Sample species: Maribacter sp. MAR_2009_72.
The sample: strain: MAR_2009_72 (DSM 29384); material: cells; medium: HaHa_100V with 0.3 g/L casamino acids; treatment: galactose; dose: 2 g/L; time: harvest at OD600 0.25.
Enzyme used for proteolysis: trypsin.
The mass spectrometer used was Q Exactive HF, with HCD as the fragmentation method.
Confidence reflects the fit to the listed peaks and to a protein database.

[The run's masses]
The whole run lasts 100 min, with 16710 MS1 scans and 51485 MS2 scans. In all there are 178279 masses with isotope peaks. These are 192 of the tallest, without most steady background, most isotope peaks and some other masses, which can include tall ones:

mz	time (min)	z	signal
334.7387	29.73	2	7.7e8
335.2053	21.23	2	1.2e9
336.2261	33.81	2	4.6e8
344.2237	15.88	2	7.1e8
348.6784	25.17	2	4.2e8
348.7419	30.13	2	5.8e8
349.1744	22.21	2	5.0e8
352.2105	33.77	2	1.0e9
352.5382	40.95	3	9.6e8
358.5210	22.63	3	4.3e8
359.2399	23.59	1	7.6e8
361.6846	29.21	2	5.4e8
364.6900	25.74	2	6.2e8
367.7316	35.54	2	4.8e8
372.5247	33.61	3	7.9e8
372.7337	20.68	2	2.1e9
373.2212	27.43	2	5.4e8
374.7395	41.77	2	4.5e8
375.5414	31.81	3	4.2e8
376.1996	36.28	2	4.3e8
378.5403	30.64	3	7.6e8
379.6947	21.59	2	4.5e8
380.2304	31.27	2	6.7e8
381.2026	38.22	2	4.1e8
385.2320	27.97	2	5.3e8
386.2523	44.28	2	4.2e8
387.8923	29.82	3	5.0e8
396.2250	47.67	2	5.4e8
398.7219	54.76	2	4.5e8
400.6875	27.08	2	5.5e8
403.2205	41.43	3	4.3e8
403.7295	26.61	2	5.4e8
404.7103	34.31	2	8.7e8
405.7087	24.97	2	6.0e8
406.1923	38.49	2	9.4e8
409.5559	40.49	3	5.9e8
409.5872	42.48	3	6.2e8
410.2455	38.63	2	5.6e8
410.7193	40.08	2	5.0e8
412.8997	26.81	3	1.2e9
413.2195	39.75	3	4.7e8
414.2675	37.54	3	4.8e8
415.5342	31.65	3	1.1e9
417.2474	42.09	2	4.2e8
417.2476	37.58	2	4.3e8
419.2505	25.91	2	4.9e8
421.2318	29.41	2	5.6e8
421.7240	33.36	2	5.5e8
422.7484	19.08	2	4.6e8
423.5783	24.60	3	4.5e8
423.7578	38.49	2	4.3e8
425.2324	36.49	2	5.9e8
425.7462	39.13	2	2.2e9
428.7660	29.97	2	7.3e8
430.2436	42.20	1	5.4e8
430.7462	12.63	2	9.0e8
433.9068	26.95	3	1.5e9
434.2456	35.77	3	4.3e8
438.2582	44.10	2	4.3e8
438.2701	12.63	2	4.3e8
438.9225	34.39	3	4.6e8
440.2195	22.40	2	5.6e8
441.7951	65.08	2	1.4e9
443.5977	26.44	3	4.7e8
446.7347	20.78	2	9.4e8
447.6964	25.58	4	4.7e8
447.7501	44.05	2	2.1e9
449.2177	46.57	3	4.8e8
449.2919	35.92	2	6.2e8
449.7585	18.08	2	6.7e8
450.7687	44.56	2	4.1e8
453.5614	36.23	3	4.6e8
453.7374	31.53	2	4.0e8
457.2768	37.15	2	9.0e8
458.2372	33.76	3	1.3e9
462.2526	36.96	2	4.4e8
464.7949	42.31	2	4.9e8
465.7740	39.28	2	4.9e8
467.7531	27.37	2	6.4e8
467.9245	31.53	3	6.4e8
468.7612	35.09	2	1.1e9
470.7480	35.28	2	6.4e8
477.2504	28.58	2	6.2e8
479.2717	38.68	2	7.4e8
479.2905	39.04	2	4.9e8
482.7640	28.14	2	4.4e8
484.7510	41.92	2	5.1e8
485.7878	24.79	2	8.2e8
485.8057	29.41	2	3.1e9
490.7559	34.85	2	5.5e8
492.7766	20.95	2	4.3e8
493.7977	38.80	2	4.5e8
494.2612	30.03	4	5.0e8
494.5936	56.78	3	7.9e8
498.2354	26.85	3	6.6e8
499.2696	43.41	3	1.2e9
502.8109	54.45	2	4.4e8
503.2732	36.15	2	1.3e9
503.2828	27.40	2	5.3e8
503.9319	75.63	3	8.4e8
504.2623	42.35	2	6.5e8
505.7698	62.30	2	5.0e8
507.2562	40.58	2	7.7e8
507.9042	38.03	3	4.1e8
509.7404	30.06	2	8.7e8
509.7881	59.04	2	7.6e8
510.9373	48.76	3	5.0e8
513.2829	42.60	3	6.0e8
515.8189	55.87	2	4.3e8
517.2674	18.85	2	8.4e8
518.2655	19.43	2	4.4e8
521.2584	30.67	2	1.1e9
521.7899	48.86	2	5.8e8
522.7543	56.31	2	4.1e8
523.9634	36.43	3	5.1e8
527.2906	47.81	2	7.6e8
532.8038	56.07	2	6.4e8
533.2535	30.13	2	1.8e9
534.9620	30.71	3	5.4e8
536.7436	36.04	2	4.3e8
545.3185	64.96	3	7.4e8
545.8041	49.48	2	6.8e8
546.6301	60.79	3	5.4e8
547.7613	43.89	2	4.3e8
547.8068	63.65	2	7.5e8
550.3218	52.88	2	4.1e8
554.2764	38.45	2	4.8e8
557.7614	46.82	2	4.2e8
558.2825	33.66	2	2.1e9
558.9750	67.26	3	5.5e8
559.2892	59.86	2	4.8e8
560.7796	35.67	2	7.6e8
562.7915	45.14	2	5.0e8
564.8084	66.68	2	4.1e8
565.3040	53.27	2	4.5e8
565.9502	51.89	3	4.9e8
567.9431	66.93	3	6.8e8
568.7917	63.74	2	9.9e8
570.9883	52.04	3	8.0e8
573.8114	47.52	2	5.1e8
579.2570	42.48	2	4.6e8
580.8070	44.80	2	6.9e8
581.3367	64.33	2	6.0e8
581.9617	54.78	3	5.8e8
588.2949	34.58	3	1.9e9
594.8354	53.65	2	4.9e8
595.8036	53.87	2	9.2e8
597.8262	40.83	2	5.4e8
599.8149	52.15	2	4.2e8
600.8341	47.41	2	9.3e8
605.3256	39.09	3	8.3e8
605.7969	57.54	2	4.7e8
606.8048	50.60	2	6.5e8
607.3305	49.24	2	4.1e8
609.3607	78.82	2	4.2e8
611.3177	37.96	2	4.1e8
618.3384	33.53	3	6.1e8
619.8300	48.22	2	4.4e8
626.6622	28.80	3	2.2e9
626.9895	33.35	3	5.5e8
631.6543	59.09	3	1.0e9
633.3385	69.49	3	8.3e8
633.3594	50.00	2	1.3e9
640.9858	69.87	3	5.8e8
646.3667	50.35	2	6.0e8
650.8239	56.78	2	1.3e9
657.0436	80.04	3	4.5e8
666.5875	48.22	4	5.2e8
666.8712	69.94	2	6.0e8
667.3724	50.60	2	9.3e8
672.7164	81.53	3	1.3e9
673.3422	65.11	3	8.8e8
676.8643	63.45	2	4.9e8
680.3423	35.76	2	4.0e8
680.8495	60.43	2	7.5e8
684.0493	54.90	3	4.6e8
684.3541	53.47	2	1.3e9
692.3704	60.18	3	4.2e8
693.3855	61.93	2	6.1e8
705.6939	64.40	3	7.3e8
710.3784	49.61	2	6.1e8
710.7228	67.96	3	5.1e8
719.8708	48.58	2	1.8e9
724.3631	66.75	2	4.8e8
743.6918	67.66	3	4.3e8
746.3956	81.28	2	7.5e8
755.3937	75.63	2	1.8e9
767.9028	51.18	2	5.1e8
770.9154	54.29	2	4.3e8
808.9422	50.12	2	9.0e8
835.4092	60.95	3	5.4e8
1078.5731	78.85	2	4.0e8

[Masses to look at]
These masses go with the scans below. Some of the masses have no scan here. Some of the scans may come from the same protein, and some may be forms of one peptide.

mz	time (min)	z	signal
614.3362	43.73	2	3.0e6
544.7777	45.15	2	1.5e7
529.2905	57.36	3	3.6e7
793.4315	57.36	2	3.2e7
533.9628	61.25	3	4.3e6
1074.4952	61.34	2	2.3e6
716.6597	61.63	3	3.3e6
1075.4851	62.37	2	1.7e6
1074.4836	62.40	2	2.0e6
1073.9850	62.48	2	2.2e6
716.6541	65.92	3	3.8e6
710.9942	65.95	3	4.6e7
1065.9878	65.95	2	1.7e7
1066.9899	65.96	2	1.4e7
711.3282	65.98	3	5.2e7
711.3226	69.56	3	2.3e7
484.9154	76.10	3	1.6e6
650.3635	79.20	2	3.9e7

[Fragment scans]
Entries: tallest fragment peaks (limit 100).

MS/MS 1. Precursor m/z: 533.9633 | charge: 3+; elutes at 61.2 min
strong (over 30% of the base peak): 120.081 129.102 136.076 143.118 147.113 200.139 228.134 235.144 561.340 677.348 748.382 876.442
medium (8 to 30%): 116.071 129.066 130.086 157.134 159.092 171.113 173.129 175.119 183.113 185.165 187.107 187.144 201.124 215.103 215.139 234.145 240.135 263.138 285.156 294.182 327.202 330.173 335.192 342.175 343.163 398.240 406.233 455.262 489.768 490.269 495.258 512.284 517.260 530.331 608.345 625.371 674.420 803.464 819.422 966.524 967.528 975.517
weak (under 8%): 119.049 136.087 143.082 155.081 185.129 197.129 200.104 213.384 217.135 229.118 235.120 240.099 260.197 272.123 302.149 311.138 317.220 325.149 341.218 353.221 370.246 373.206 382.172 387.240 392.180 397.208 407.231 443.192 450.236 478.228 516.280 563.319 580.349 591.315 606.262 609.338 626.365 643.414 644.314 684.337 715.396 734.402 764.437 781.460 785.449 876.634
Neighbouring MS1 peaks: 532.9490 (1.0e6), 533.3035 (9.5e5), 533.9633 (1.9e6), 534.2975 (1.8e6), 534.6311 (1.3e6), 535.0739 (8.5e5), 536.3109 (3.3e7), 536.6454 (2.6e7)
Rank 1: GLNINLVGAAE[Methyl]QATSK - 90%
Labelled peaks:
129.10  y1-H2O+
130.09  y1-NH3+
143.12  a2+
147.11  y1+
159.09  y3-H2O++
171.11  b2+
200.10  internal-GAA
228.13  internal-VGA
234.15  y2+
285.16  b3+
325.15  internal-AE[Methyl]Q-H2O
327.20  internal-NLV
330.17  y6-H2O++
335.19  y3+
341.22  internal-LNI
343.16  internal-AE[Methyl]Q
370.25  a4+
398.24  b4+
406.23  y4+
455.26  internal-LNIN
495.26  b5-NH3+
512.28  b5+
516.28  y5-H2O+
517.26  y5-NH3+
608.35  b6-NH3+
625.37  b6+
677.35  y6+
715.40  y14++
748.38  y7+
764.44  b8-NH3+
781.46  b8+
819.42  y8+
876.44  y9+
975.52  y10+

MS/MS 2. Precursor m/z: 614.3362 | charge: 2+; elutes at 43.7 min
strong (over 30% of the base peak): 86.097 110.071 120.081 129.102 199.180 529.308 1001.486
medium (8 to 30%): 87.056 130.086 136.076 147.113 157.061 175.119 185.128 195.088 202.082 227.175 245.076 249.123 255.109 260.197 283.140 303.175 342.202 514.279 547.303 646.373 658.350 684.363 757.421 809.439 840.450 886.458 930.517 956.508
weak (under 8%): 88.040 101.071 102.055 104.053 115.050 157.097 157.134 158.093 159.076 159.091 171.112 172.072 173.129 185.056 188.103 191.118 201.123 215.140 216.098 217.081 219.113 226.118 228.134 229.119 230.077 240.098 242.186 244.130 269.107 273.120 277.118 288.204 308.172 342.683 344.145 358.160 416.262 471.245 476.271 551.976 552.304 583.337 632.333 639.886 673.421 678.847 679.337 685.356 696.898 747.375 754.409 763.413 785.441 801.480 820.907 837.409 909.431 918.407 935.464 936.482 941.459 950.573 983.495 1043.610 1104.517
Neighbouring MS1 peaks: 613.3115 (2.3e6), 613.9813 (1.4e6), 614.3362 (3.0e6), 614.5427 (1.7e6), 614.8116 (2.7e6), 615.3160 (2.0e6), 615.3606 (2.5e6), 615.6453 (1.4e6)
Rank 1: LIDEVEPGSLR - 90%
Labelled peaks:
86.10  Imm-L/I
88.04  Imm-D
102.06  Imm-E
158.09  y1-NH3+
175.12  y1+
199.18  a2+
227.18  b2+
288.20  y2+
342.20  b3+
344.15  internal-DEV
358.16  internal-IDE
471.25  b4+
529.31  y5+
552.30  b5-H2O+
658.35  y6+
757.42  y7+
886.46  y8+
1001.49  y9+
Looks chimeric with: NGTFYVASELK [z=2] - y1+ 147.11, b2+ 172.07, y2+ 260.20, b3+ 273.12, y4+ 476.27, y6+ 646.37, y7+ 809.44, y8+ 956.51

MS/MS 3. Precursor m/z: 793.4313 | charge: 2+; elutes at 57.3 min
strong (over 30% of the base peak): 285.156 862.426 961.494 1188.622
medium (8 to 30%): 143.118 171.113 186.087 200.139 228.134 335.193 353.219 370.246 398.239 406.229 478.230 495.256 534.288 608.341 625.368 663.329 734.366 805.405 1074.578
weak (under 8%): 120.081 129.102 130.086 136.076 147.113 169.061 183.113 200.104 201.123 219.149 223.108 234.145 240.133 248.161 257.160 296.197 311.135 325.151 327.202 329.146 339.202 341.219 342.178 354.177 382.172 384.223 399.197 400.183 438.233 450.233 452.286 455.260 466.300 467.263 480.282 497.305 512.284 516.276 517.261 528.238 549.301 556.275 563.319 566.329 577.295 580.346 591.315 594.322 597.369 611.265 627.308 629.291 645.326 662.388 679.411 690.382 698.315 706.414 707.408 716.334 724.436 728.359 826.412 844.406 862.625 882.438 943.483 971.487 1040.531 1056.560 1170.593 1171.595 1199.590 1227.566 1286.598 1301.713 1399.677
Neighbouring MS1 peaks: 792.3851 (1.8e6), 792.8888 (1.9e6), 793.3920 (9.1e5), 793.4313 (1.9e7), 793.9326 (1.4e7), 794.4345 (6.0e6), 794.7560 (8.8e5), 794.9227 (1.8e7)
Against scan 1, the neutral mass is about 14.02 Da lighter. The peaks in common include scan 1's b3+, b4+, b5+, b6+, y1+, y2+, y3+ and y4+. Shifted by that mass: scan 1's y6+ to 663.33, y7+ to 734.37, y8+ to 805.41, y9+ to 862.43, y10+ to 961.49.
Rank 1: GLNINLVGAAEQATSK - 99%
Labelled peaks:
129.10  y1-H2O+
130.09  y1-NH3+
143.12  a2+
147.11  y1+
171.11  b2+
200.10  internal-QA
200.14  internal-LN-CO
228.13  internal-LN
234.15  y2+
257.16  a3+
285.16  b3+
311.14  internal-AEQ-H2O
327.20  internal-NLV
329.15  internal-AEQ
335.19  y3+
341.22  internal-LNI
342.18  internal-NIN
370.25  a4+
384.22  internal-NLVG
398.24  b4+
400.18  internal-AAEQ
406.23  y4+
455.26  internal-LNIN
495.26  b5-NH3+
512.28  b5+
516.28  y5-H2O+
517.26  y5-NH3+
534.29  y5+
597.37  a6+
608.34  b6-NH3+
625.37  b6+
645.33  y6-H2O+
663.33  y6+
707.41  b7-NH3+
724.44  b7+
734.37  y7+
805.41  y8+
862.43  y9+
943.48  y10-H2O+
961.49  y10+
1056.56  y11-H2O+
1074.58  y11+
1171.60  y12-NH3+
1188.62  y12+
1301.71  y13+

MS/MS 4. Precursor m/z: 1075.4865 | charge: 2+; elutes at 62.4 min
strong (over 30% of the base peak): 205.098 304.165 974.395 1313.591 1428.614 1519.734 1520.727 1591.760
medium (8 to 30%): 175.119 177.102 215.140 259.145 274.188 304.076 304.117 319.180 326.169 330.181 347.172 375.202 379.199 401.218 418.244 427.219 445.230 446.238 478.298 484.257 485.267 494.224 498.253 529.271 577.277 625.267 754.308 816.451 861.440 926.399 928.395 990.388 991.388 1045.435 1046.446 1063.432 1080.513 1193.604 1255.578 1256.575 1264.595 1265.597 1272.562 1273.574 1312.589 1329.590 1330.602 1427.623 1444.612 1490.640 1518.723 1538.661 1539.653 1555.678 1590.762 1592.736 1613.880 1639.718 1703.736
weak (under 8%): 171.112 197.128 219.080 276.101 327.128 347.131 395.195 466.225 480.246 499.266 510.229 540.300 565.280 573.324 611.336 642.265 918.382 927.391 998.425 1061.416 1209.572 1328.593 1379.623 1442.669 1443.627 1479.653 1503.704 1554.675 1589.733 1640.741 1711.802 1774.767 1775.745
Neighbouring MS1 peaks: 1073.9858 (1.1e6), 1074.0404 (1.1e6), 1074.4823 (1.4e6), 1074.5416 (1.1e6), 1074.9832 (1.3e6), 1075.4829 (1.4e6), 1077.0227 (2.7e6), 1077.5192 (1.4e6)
Rank 1: GFVAAM[Oxidation]QN[Deamidated]GPLAGYEMDTMK picked at isotope +2 - 90%
Labelled peaks:
177.10  a2+
205.10  b2+
304.17  b3+
375.20  b4+
379.20  y3+
418.24  a5+
446.24  b5+
494.22  y4+
625.27  y5+
754.31  y6+
974.40  y8+
1045.44  y9+
1046.45  y9+ 13C
1255.58  y11+
1256.58  y11+ 13C
1312.59  y12+
1313.59  y12+ 13C
1427.62  y13+
1428.61  y13+ 13C
1538.66  y14-NH3+
1539.65  y14-NH3+ 13C
1555.68  y14+

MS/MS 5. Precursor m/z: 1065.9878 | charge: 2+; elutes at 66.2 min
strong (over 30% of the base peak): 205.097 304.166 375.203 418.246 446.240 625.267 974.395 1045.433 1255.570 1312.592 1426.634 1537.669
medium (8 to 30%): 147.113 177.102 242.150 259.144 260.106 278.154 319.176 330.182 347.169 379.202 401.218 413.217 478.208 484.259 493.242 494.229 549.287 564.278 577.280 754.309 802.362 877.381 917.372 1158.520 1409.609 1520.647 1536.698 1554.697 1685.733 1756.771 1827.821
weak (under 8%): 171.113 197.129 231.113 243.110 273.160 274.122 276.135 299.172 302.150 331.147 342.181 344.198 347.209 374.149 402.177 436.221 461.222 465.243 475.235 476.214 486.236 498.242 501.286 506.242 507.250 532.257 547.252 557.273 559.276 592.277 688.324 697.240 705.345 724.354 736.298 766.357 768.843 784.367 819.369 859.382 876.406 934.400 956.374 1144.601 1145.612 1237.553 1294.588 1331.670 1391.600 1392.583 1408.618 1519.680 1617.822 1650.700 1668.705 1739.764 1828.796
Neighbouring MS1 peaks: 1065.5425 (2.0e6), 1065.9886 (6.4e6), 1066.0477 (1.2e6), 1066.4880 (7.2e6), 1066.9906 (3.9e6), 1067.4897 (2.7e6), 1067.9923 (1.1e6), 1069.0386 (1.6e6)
Rank 1: GFVAAMQNGPLAGYEMDTMK - 99%
Labelled peaks:
147.11  y1+
171.11  internal-VA
177.10  a2+
205.10  b2+
242.15  internal-VAA
243.11  internal-QN
260.11  internal-MQ
274.12  internal-AAM
278.15  y2+
304.17  b3+
347.21  a4+
374.15  internal-MQN
375.20  b4+
379.20  y3+
418.25  a5+
446.24  b5+
476.21  y4-H2O+
494.23  y4+
549.29  a6+
559.28  b6-H2O+
577.28  b6+
625.27  y5+
705.35  b7+
736.30  y6-H2O+
754.31  y6+
768.84  y14-H2O++
802.36  b8-NH3+
859.38  b9-NH3+
876.41  b9+
917.37  y7+
974.40  y8+
1045.43  y9+
1158.52  y10+
1237.55  y11-H2O+
1255.57  y11+
1294.59  y12-H2O+
1312.59  y12+
1408.62  y13-H2O+
1409.61  y13-NH3+
1426.63  y13+
1537.67  y14-NH3+
1554.70  y14+
1668.71  y15-NH3+
1685.73  y15+
1756.77  y16+
1827.82  y17+

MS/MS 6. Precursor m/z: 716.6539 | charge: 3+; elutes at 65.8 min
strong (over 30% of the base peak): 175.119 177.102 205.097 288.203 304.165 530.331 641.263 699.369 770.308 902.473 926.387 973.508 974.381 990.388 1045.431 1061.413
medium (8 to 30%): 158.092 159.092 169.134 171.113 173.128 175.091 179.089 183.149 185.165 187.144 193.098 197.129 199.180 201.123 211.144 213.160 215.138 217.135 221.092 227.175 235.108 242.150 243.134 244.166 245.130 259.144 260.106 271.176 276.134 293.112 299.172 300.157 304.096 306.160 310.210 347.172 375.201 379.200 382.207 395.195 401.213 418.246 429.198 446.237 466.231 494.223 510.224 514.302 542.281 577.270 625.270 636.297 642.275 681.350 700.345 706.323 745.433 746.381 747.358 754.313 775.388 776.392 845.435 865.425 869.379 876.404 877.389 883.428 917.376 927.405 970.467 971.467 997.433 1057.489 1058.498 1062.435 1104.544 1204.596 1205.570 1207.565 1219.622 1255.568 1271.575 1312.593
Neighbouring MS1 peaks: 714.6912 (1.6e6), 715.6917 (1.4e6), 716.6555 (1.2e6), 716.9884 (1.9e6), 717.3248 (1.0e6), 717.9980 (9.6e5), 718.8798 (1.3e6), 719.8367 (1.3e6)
Rank 1: GFVAAMQN[Deamidated]GPLAGYEMDTM[Oxidation]K - 45%; or GFVAAMQ[Deamidated]NGPLAGYEMDTM[Oxidation]K - 40%
Labelled peaks (top candidate):
177.10  a2+
205.10  b2+
242.15  internal-VAA
304.17  b3+
375.20  b4+
395.20  y3+
418.25  a5+
446.24  b5+
510.22  y4+
577.27  b6+
636.30  y11++
641.26  y5+
770.31  y6+
877.39  b9+
926.39  y8-CH4SO+
990.39  y8+
997.43  y9-CH4SO+
1061.41  y9+
1207.57  y11-CH4SO+
1271.58  y11+

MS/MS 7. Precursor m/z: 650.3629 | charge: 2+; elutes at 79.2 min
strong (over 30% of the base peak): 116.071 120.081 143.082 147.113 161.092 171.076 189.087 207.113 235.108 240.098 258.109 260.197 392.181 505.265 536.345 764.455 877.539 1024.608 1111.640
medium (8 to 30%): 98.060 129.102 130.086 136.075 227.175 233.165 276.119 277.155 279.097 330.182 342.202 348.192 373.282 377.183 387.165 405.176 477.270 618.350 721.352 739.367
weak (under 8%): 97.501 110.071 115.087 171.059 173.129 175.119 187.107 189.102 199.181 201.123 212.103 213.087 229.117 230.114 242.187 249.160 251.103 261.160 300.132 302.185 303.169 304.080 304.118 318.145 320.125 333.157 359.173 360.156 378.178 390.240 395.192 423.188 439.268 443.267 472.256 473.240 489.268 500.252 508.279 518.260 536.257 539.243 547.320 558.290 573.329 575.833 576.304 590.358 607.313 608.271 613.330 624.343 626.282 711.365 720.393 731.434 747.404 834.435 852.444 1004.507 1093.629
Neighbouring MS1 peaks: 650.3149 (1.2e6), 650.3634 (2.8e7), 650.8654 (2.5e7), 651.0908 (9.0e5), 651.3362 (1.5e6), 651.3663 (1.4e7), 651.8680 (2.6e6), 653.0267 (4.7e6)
Rank 1: STSFLLDYLLK - 99%
Labelled peaks:
120.08  Imm-F
129.10  y1-H2O+
130.09  y1-NH3+
136.08  Imm-Y
147.11  y1+
161.09  a2+
171.08  b2-H2O+
189.09  b2+
199.18  internal-LL-CO
201.12  internal-LD-CO
207.11  internal-SF-CO
227.18  internal-LL
229.12  internal-LD
233.17  internal-FL-CO
235.11  internal-SF
242.19  y2-H2O+
249.16  internal-YL-CO
251.10  internal-DY-CO
258.11  b3-H2O+
260.20  y2+
261.16  internal-FL
276.12  b3+
277.16  internal-YL
279.10  internal-DY
330.18  internal-SFL-H2O
342.20  internal-LLD
348.19  internal-SFL
373.28  y3+
390.24  internal-YLL
392.18  internal-LDY
395.19  a4+
405.18  b4-H2O+
423.19  b4+
439.27  y7++
489.27  internal-FLLD
505.27  internal-LLDY
518.26  b5-H2O+
536.35  y4+
547.32  y9-H2O++
764.46  y6+
877.54  y7+
1024.61  y8+
1093.63  y9-H2O+
1111.64  y9+

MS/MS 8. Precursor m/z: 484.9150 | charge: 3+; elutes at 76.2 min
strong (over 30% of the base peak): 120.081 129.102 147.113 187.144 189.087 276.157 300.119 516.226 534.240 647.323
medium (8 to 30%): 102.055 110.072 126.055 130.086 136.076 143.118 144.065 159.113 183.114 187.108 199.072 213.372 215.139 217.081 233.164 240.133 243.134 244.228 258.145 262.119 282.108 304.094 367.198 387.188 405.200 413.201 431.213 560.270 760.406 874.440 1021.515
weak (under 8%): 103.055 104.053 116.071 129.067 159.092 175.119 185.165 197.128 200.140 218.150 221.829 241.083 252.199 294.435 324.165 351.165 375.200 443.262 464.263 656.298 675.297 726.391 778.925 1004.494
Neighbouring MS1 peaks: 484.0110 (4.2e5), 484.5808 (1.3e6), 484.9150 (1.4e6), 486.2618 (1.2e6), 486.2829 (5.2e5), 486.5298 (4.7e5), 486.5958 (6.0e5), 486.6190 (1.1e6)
Rank 1: DTTIFNLIEEEK picked at isotope +1 - 90%
Protein: Serine hydroxymethyltransferase (glyA, A0ABY0U9V5, Maribacter dokdonensis)
Labelled peaks:
102.06  Imm-E
120.08  Imm-F
129.10  y1-H2O+
130.09  y1-NH3+
147.11  y1+
187.14  internal-TI-CO
189.09  a2+
197.13  internal-TI-H2O
199.07  b2-H2O+
215.14  internal-TI
217.08  b2+
243.13  internal-IE
258.15  y2-H2O+
262.12  internal-FN
276.16  y2+
300.12  b3-H2O+
324.17  y5++
375.20  internal-IFN
387.19  y3-H2O+
405.20  y3+
413.20  b4-H2O+
431.21  b4+
516.23  y4-H2O+
534.24  y4+
560.27  b5-H2O+
647.32  y5+
675.30  b6-NH3+
760.41  y6+
874.44  y7+
1004.49  y8-NH3+
1021.52  y8+

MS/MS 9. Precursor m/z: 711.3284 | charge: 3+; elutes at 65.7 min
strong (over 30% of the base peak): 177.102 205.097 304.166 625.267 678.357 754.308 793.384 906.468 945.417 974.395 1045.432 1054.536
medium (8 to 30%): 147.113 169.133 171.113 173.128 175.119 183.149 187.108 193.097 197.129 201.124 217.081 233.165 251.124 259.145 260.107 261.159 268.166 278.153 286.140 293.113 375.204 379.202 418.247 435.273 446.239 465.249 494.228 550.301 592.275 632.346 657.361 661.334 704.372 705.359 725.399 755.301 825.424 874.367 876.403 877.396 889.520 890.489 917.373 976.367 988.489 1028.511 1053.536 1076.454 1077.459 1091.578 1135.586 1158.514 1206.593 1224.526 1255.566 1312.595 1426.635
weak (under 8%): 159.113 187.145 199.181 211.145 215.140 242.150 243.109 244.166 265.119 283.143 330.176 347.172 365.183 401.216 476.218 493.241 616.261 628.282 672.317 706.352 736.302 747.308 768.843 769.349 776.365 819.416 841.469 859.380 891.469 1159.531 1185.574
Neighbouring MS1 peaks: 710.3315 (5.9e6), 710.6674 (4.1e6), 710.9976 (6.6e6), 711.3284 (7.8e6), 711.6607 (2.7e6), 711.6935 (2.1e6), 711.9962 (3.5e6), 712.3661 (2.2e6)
Rank 1: GFVAAMQNGPLAGYEMDTMK picked at isotope +1 - 99%
Labelled peaks:
147.11  y1+
177.10  a2+
205.10  b2+
242.15  internal-VAA
268.17  internal-GPL
278.15  y2+
304.17  b3+
375.20  b4+
379.20  y3+
418.25  a5+
446.24  b5+
476.22  y4-H2O+
494.23  y4+
625.27  y5+
736.30  y6-H2O+
754.31  y6+
768.84  y14-H2O++
769.35  y14-H2O++ 13C
859.38  b9-NH3+
876.40  b9+
917.37  y7+
974.40  y8+
1045.43  y9+
1158.51  y10+
1255.57  y11+
1312.60  y12+
1426.64  y13+

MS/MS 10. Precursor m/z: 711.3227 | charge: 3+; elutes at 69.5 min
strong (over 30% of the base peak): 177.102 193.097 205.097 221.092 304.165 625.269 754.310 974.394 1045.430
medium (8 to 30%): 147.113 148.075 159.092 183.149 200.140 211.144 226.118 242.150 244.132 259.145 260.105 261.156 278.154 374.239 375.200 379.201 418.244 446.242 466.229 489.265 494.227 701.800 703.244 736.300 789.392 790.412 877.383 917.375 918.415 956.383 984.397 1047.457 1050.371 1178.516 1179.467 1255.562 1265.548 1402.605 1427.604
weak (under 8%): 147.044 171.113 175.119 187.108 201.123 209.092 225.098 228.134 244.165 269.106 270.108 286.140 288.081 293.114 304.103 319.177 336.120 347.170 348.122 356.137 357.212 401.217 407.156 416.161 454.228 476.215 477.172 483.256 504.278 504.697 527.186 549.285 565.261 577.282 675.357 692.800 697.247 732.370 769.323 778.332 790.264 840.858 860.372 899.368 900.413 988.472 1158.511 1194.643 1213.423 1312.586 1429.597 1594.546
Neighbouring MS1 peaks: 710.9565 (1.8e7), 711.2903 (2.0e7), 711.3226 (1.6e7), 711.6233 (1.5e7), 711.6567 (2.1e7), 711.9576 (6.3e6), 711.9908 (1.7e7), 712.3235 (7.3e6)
Relative to scan 5, the neutral mass is about 0.99 Da heavier. The peaks in common include that scan's y5+, y6+, y7+, y8+, y9+, y10+, y11+ and y12+. Shifted by that mass: that scan's b9+ to 877.38, y13+ to 1427.60.
Rank 1: GFVAAMQN[Deamidated]GPLAGYEMDTMK - 90%; or GFVAAMQ[Deamidated]NGPLAGYEMDTMK - 5%
Labelled peaks (top candidate):
147.11  y1+
171.11  internal-VA
177.10  a2+
183.15  internal-PL-CO
193.10  internal-GY-CO
205.10  b2+
211.14  internal-PL
221.09  internal-GY
242.15  internal-VAA
260.11  internal-MQ
270.11  internal-N[Deamidated]GP
278.15  y2+
293.11  internal-YE
304.17  b3+
348.12  internal-MDT
375.20  b4+
379.20  y3+
418.24  a5+
446.24  b5+
476.22  y4-H2O+
494.23  y4+
549.29  a6+
577.28  b6+
625.27  y5+
736.30  y6-H2O+
754.31  y6+
778.33  y14++
860.37  b9-NH3+
877.38  b9+
899.37  y7-H2O+
917.38  y7+
956.38  y8-H2O+
974.39  y8+
1045.43  y9+
1158.51  y10+
1255.56  y11+
1312.59  y12+
1427.60  y13+

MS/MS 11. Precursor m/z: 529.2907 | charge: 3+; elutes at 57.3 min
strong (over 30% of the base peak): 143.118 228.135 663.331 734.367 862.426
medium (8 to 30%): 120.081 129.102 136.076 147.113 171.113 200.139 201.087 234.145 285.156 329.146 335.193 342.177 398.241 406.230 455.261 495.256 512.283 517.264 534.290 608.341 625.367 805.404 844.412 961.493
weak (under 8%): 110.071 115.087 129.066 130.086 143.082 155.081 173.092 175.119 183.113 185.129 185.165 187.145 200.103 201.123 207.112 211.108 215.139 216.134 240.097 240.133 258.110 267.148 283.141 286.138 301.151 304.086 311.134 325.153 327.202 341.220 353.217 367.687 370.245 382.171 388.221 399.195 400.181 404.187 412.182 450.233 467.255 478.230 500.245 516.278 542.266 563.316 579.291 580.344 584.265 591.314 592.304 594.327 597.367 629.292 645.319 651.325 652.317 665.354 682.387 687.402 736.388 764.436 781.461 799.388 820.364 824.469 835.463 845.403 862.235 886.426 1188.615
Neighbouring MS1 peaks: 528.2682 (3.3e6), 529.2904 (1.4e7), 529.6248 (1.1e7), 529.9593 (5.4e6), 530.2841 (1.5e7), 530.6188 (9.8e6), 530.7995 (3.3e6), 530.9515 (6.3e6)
The same neutral mass as scan 3, at another charge and at about the same time. Recurring here: scan 3's y4+, y5+, y6+, y7+, y8+, y9+, y10+ and y12+.
Rank 1: GLNINLVGAAEQATSK - 99%
Labelled peaks:
115.09  internal-AA-CO
129.07  internal-GA
129.10  y1-H2O+
130.09  y1-NH3+
143.08  internal-AA
143.12  a2+
147.11  y1+
155.08  internal-AT-H2O
171.11  b2+
173.09  internal-AT
200.10  internal-QA
200.14  internal-LN-CO
201.09  internal-AE
216.13  y2-H2O+
228.14  internal-LN
234.15  y2+
240.10  internal-EQ-H2O
258.11  internal-EQ
267.15  b3-H2O+
283.14  internal-QAT-H2O
285.16  b3+
301.15  internal-QAT
311.13  internal-AEQ-H2O
327.20  internal-NLV
329.15  internal-AEQ
335.19  y3+
341.22  internal-LNI
342.18  internal-NIN
367.69  y7++
370.25  a4+
388.22  y4-H2O+
398.24  b4+
400.18  internal-AAEQ
406.23  y4+
455.26  internal-LNIN
495.26  b5-NH3+
512.28  b5+
516.28  y5-H2O+
517.26  y5-NH3+
534.29  y5+
608.34  b6-NH3+
625.37  b6+
645.32  y6-H2O+
663.33  y6+
734.37  y7+
764.44  b8-NH3+
781.46  b8+
805.40  y8+
835.46  b9-NH3+
844.41  y9-H2O+
845.40  y9-NH3+
862.43  y9+
961.49  y10+
1188.62  y12+

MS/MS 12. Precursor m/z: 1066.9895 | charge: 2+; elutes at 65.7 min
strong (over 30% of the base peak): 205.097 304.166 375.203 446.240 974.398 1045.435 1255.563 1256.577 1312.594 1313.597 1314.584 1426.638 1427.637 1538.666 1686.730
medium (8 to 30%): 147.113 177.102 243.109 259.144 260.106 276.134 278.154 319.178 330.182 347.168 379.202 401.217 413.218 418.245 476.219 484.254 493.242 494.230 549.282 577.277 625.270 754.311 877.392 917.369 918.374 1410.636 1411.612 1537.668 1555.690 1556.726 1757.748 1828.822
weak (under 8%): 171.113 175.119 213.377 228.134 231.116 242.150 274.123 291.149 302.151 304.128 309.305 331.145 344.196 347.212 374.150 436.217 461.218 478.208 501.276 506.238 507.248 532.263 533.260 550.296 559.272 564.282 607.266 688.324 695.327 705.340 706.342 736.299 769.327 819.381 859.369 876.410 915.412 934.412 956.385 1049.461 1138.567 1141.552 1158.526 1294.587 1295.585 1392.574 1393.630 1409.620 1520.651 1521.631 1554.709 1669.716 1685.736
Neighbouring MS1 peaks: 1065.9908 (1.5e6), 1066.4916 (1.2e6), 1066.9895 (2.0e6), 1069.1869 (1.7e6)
Rank 1: GFVAAMQNGPLAGYEMDTMK picked at isotope +2 - 85%; or GFVAAMQN[Deamidated]GPLAGYEMDTMK picked at isotope +1 - 15%
Labelled peaks (top candidate):
147.11  y1+
171.11  internal-VA
177.10  a2+
205.10  b2+
242.15  internal-VAA
243.11  internal-QN
260.11  internal-MQ
274.12  internal-AAM
278.15  y2+
304.17  b3+
331.15  internal-AMQ
374.15  internal-MQN
375.20  b4+
379.20  y3+
418.25  a5+
446.24  b5+
476.22  y4-H2O+
494.23  y4+
549.28  a6+
559.27  b6-H2O+
577.28  b6+
625.27  y5+
705.34  b7+
706.34  b7+ 13C
736.30  y6-H2O+
754.31  y6+
819.38  b8+
859.37  b9-NH3+
876.41  b9+
917.37  y7+
918.37  y7+ 13C
956.39  y8-H2O+
974.40  y8+
1045.44  y9+
1158.53  y10+
1255.56  y11+
1256.58  y11+ 13C
1294.59  y12-H2O+
1295.59  y12-H2O+ 13C
1312.59  y12+
1313.60  y12+ 13C
1409.62  y13-NH3+
1426.64  y13+
1427.64  y13+ 13C
1537.67  y14-NH3+
1538.67  y14-NH3+ 13C
1554.71  y14+
1685.74  y15+
1686.73  y15+ 13C

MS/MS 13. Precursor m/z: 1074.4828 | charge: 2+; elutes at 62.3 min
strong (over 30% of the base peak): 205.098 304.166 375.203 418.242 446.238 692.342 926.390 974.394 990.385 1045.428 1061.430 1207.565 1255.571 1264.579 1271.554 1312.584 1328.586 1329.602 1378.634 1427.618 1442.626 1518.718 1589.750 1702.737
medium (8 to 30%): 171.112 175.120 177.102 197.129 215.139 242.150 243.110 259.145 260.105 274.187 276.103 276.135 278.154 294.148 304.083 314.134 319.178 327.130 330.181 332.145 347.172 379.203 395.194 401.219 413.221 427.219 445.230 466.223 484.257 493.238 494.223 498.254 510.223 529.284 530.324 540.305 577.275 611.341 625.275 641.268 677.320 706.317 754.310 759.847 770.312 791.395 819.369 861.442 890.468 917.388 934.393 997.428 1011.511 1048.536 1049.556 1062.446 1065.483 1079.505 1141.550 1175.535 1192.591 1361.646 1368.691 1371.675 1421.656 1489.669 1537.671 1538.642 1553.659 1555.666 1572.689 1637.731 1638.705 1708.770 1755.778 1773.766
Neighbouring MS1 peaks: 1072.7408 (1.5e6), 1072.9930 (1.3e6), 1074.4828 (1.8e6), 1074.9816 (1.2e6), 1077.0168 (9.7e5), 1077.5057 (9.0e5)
Rank 1: GFVAAMQNGPLAGYEMDTM[Oxidation]K picked at isotope +1 - 80%; or GFVAAMQ[Deamidated]NGPLAGYEMDTM[Oxidation]K - 5%
Labelled peaks (top candidate):
177.10  a2+
205.10  b2+
242.15  internal-VAA
294.15  y2+
304.17  b3+
375.20  b4+
395.19  y3+
418.24  a5+
446.24  b5+
510.22  y4+
577.28  b6+
641.27  y5+
770.31  y6+
819.37  b8+
926.39  y8-CH4SO+
990.39  y8+
997.43  y9-CH4SO+
1061.43  y9+
1065.48  precursor-NH3++
1207.57  y11-CH4SO+
1264.58  y12-CH4SO+
1271.55  y11+
1328.59  y12+
1378.63  y13-CH4SO+
1442.63  y13+
1489.67  b15-NH3+
1553.66  y14-NH3+
1637.73  b16+
1708.77  y16-CH4SO+

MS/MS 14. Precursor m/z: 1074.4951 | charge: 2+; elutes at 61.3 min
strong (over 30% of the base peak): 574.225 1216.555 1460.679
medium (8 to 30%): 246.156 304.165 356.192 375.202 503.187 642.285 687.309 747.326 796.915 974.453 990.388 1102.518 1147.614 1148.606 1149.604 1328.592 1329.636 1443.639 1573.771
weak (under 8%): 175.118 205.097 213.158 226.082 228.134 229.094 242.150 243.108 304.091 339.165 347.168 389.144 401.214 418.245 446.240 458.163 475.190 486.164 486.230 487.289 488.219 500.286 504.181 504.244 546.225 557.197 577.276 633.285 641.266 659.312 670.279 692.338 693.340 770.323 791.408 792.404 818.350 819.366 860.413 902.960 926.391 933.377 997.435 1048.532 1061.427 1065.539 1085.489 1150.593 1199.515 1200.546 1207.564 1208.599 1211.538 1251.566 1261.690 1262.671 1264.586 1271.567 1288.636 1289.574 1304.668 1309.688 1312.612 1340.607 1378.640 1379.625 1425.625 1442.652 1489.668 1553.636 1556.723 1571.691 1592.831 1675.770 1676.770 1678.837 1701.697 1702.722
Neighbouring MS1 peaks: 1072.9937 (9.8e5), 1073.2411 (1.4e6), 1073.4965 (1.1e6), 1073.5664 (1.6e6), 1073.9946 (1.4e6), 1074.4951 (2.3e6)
Against scan 10, this peptide measures about 16.03 Da heavier. The peaks in common include scan 10's b2+, b3+, b4+, b5+ and b6+. Shifted by that mass: that scan's y11+ to 1271.57, y12+ to 1328.59, y13+ to 1443.64.
Rank 1: GFVAAMQN[Deamidated]GPLAGYEM[Oxidation]DTMK - 75%
Labelled peaks:
205.10  b2+
304.17  b3+
375.20  b4+
418.25  a5+
446.24  b5+
577.28  b6+
641.27  y5+
926.39  y8-CH4SO+
933.38  y7+
974.45  b10+
990.39  y8+
997.44  y9-CH4SO+
1061.43  y9+
1207.56  y11-CH4SO+
1264.59  y12-CH4SO+
1271.57  y11+
1328.59  y12+
1378.64  b14+
1425.63  y13-H2O+
1443.64  y13+
1489.67  b15-H2O+
1553.64  y14-H2O+
1571.69  y14+
1702.72  y15+

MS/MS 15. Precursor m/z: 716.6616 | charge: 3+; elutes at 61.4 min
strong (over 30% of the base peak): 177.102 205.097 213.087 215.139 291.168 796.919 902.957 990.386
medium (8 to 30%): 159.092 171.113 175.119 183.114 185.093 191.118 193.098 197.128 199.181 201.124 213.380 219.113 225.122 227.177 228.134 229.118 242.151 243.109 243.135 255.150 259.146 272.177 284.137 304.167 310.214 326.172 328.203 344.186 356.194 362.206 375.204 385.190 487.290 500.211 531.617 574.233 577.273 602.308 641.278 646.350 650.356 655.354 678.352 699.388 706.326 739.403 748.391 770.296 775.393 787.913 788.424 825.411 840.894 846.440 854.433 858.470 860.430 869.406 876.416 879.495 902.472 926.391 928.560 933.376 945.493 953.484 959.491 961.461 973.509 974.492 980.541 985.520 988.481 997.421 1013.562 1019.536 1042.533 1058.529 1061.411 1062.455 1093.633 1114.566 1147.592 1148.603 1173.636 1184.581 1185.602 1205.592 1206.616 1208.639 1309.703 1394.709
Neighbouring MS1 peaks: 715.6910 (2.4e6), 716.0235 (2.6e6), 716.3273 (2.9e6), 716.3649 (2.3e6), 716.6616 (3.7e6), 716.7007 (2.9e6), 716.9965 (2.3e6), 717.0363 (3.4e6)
Rank 1: GFVAAMQNGPLAGYEM[Oxidation]DTMK picked at isotope +1 - 50%; or GFVAAMQNGPLAGYEMDTM[Oxidation]K picked at isotope +1 - 40%
Labelled peaks (top candidate):
177.10  a2+
205.10  b2+
304.17  b3+
375.20  b4+
577.27  b6+
770.30  y6+
876.42  b9+
926.39  y8-CH4SO+
933.38  y7+
990.39  y8+
1061.41  y9+

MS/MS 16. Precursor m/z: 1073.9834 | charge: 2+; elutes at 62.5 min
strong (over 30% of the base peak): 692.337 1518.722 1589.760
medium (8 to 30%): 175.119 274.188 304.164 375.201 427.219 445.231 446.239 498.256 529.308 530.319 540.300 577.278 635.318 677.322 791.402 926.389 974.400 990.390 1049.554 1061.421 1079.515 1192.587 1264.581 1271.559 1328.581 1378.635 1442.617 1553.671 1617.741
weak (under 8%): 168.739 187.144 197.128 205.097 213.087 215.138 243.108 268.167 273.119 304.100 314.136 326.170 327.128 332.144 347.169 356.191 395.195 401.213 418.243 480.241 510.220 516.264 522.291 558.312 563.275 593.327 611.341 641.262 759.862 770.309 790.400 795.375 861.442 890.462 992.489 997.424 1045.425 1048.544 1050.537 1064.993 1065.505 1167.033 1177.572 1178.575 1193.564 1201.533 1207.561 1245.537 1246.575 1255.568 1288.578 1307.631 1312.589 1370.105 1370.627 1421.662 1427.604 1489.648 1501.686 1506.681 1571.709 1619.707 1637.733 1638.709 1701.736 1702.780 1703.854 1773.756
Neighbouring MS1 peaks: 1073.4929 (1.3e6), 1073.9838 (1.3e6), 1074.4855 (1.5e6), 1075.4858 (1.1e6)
Compared with scan 5, this peptide measures about 15.99 Da heavier. Recurring here: that scan's b2+, b3+, b4+, b5+ and b6+. Shifted by that mass: scan 5's y3+ to 395.20, y4+ to 510.22, y5+ to 641.26, y6+ to 770.31, y8+ to 990.39.
Rank 1: GFVAAMQNGPLAGYEMDTM[Oxidation]K - 99%
Labelled peaks:
205.10  b2+
268.17  internal-GPL
304.16  b3+
375.20  b4+
395.20  y3+
418.24  a5+
446.24  b5+
510.22  y4+
577.28  b6+
641.26  y5+
770.31  y6+
926.39  y8-CH4SO+
990.39  y8+
997.42  y9-CH4SO+
1061.42  y9+
1207.56  y11-CH4SO+
1264.58  y12-CH4SO+
1271.56  y11+
1328.58  y12+
1378.64  y13-CH4SO+
1442.62  y13+
1506.68  b15+
1553.67  y14-NH3+
1619.71  b16-H2O+
1637.73  b16+
1701.74  y15+

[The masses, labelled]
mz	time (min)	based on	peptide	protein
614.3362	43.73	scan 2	LIDEVEPGSLR	-
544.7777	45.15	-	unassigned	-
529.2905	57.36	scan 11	GLNINLVGAAEQATSK	-
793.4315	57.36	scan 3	GLNINLVGAAEQATSK	-
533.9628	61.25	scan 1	GLNINLVGAAE[Methyl]QATSK	-
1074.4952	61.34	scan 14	GFVAAMQN[Deamidated]GPLAGYEM[Oxidation]DTMK (uncertain)	-
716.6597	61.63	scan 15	GFVAAMQNGPLAGYEM[Oxidation]DTMK picked at isotope +1 (site uncertain)	-
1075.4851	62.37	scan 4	GFVAAM[Oxidation]QN[Deamidated]GPLAGYEMDTMK picked at isotope +2	-
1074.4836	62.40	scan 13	GFVAAMQNGPLAGYEMDTM[Oxidation]K picked at isotope +1 (uncertain)	-
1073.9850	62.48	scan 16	GFVAAMQNGPLAGYEMDTM[Oxidation]K	-
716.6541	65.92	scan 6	GFVAAMQN[Deamidated]GPLAGYEMDTM[Oxidation]K (site uncertain)	-
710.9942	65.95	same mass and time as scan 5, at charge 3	GFVAAMQNGPLAGYEMDTMK	-
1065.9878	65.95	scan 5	GFVAAMQNGPLAGYEMDTMK	-
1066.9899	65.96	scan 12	GFVAAMQNGPLAGYEMDTMK picked at isotope +2	-
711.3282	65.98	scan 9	GFVAAMQNGPLAGYEMDTMK picked at isotope +1	-
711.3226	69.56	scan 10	GFVAAMQN[Deamidated]GPLAGYEMDTMK (site uncertain)	-
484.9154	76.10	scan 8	DTTIFNLIEEEK picked at isotope +1	glyA
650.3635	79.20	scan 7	STSFLLDYLLK	-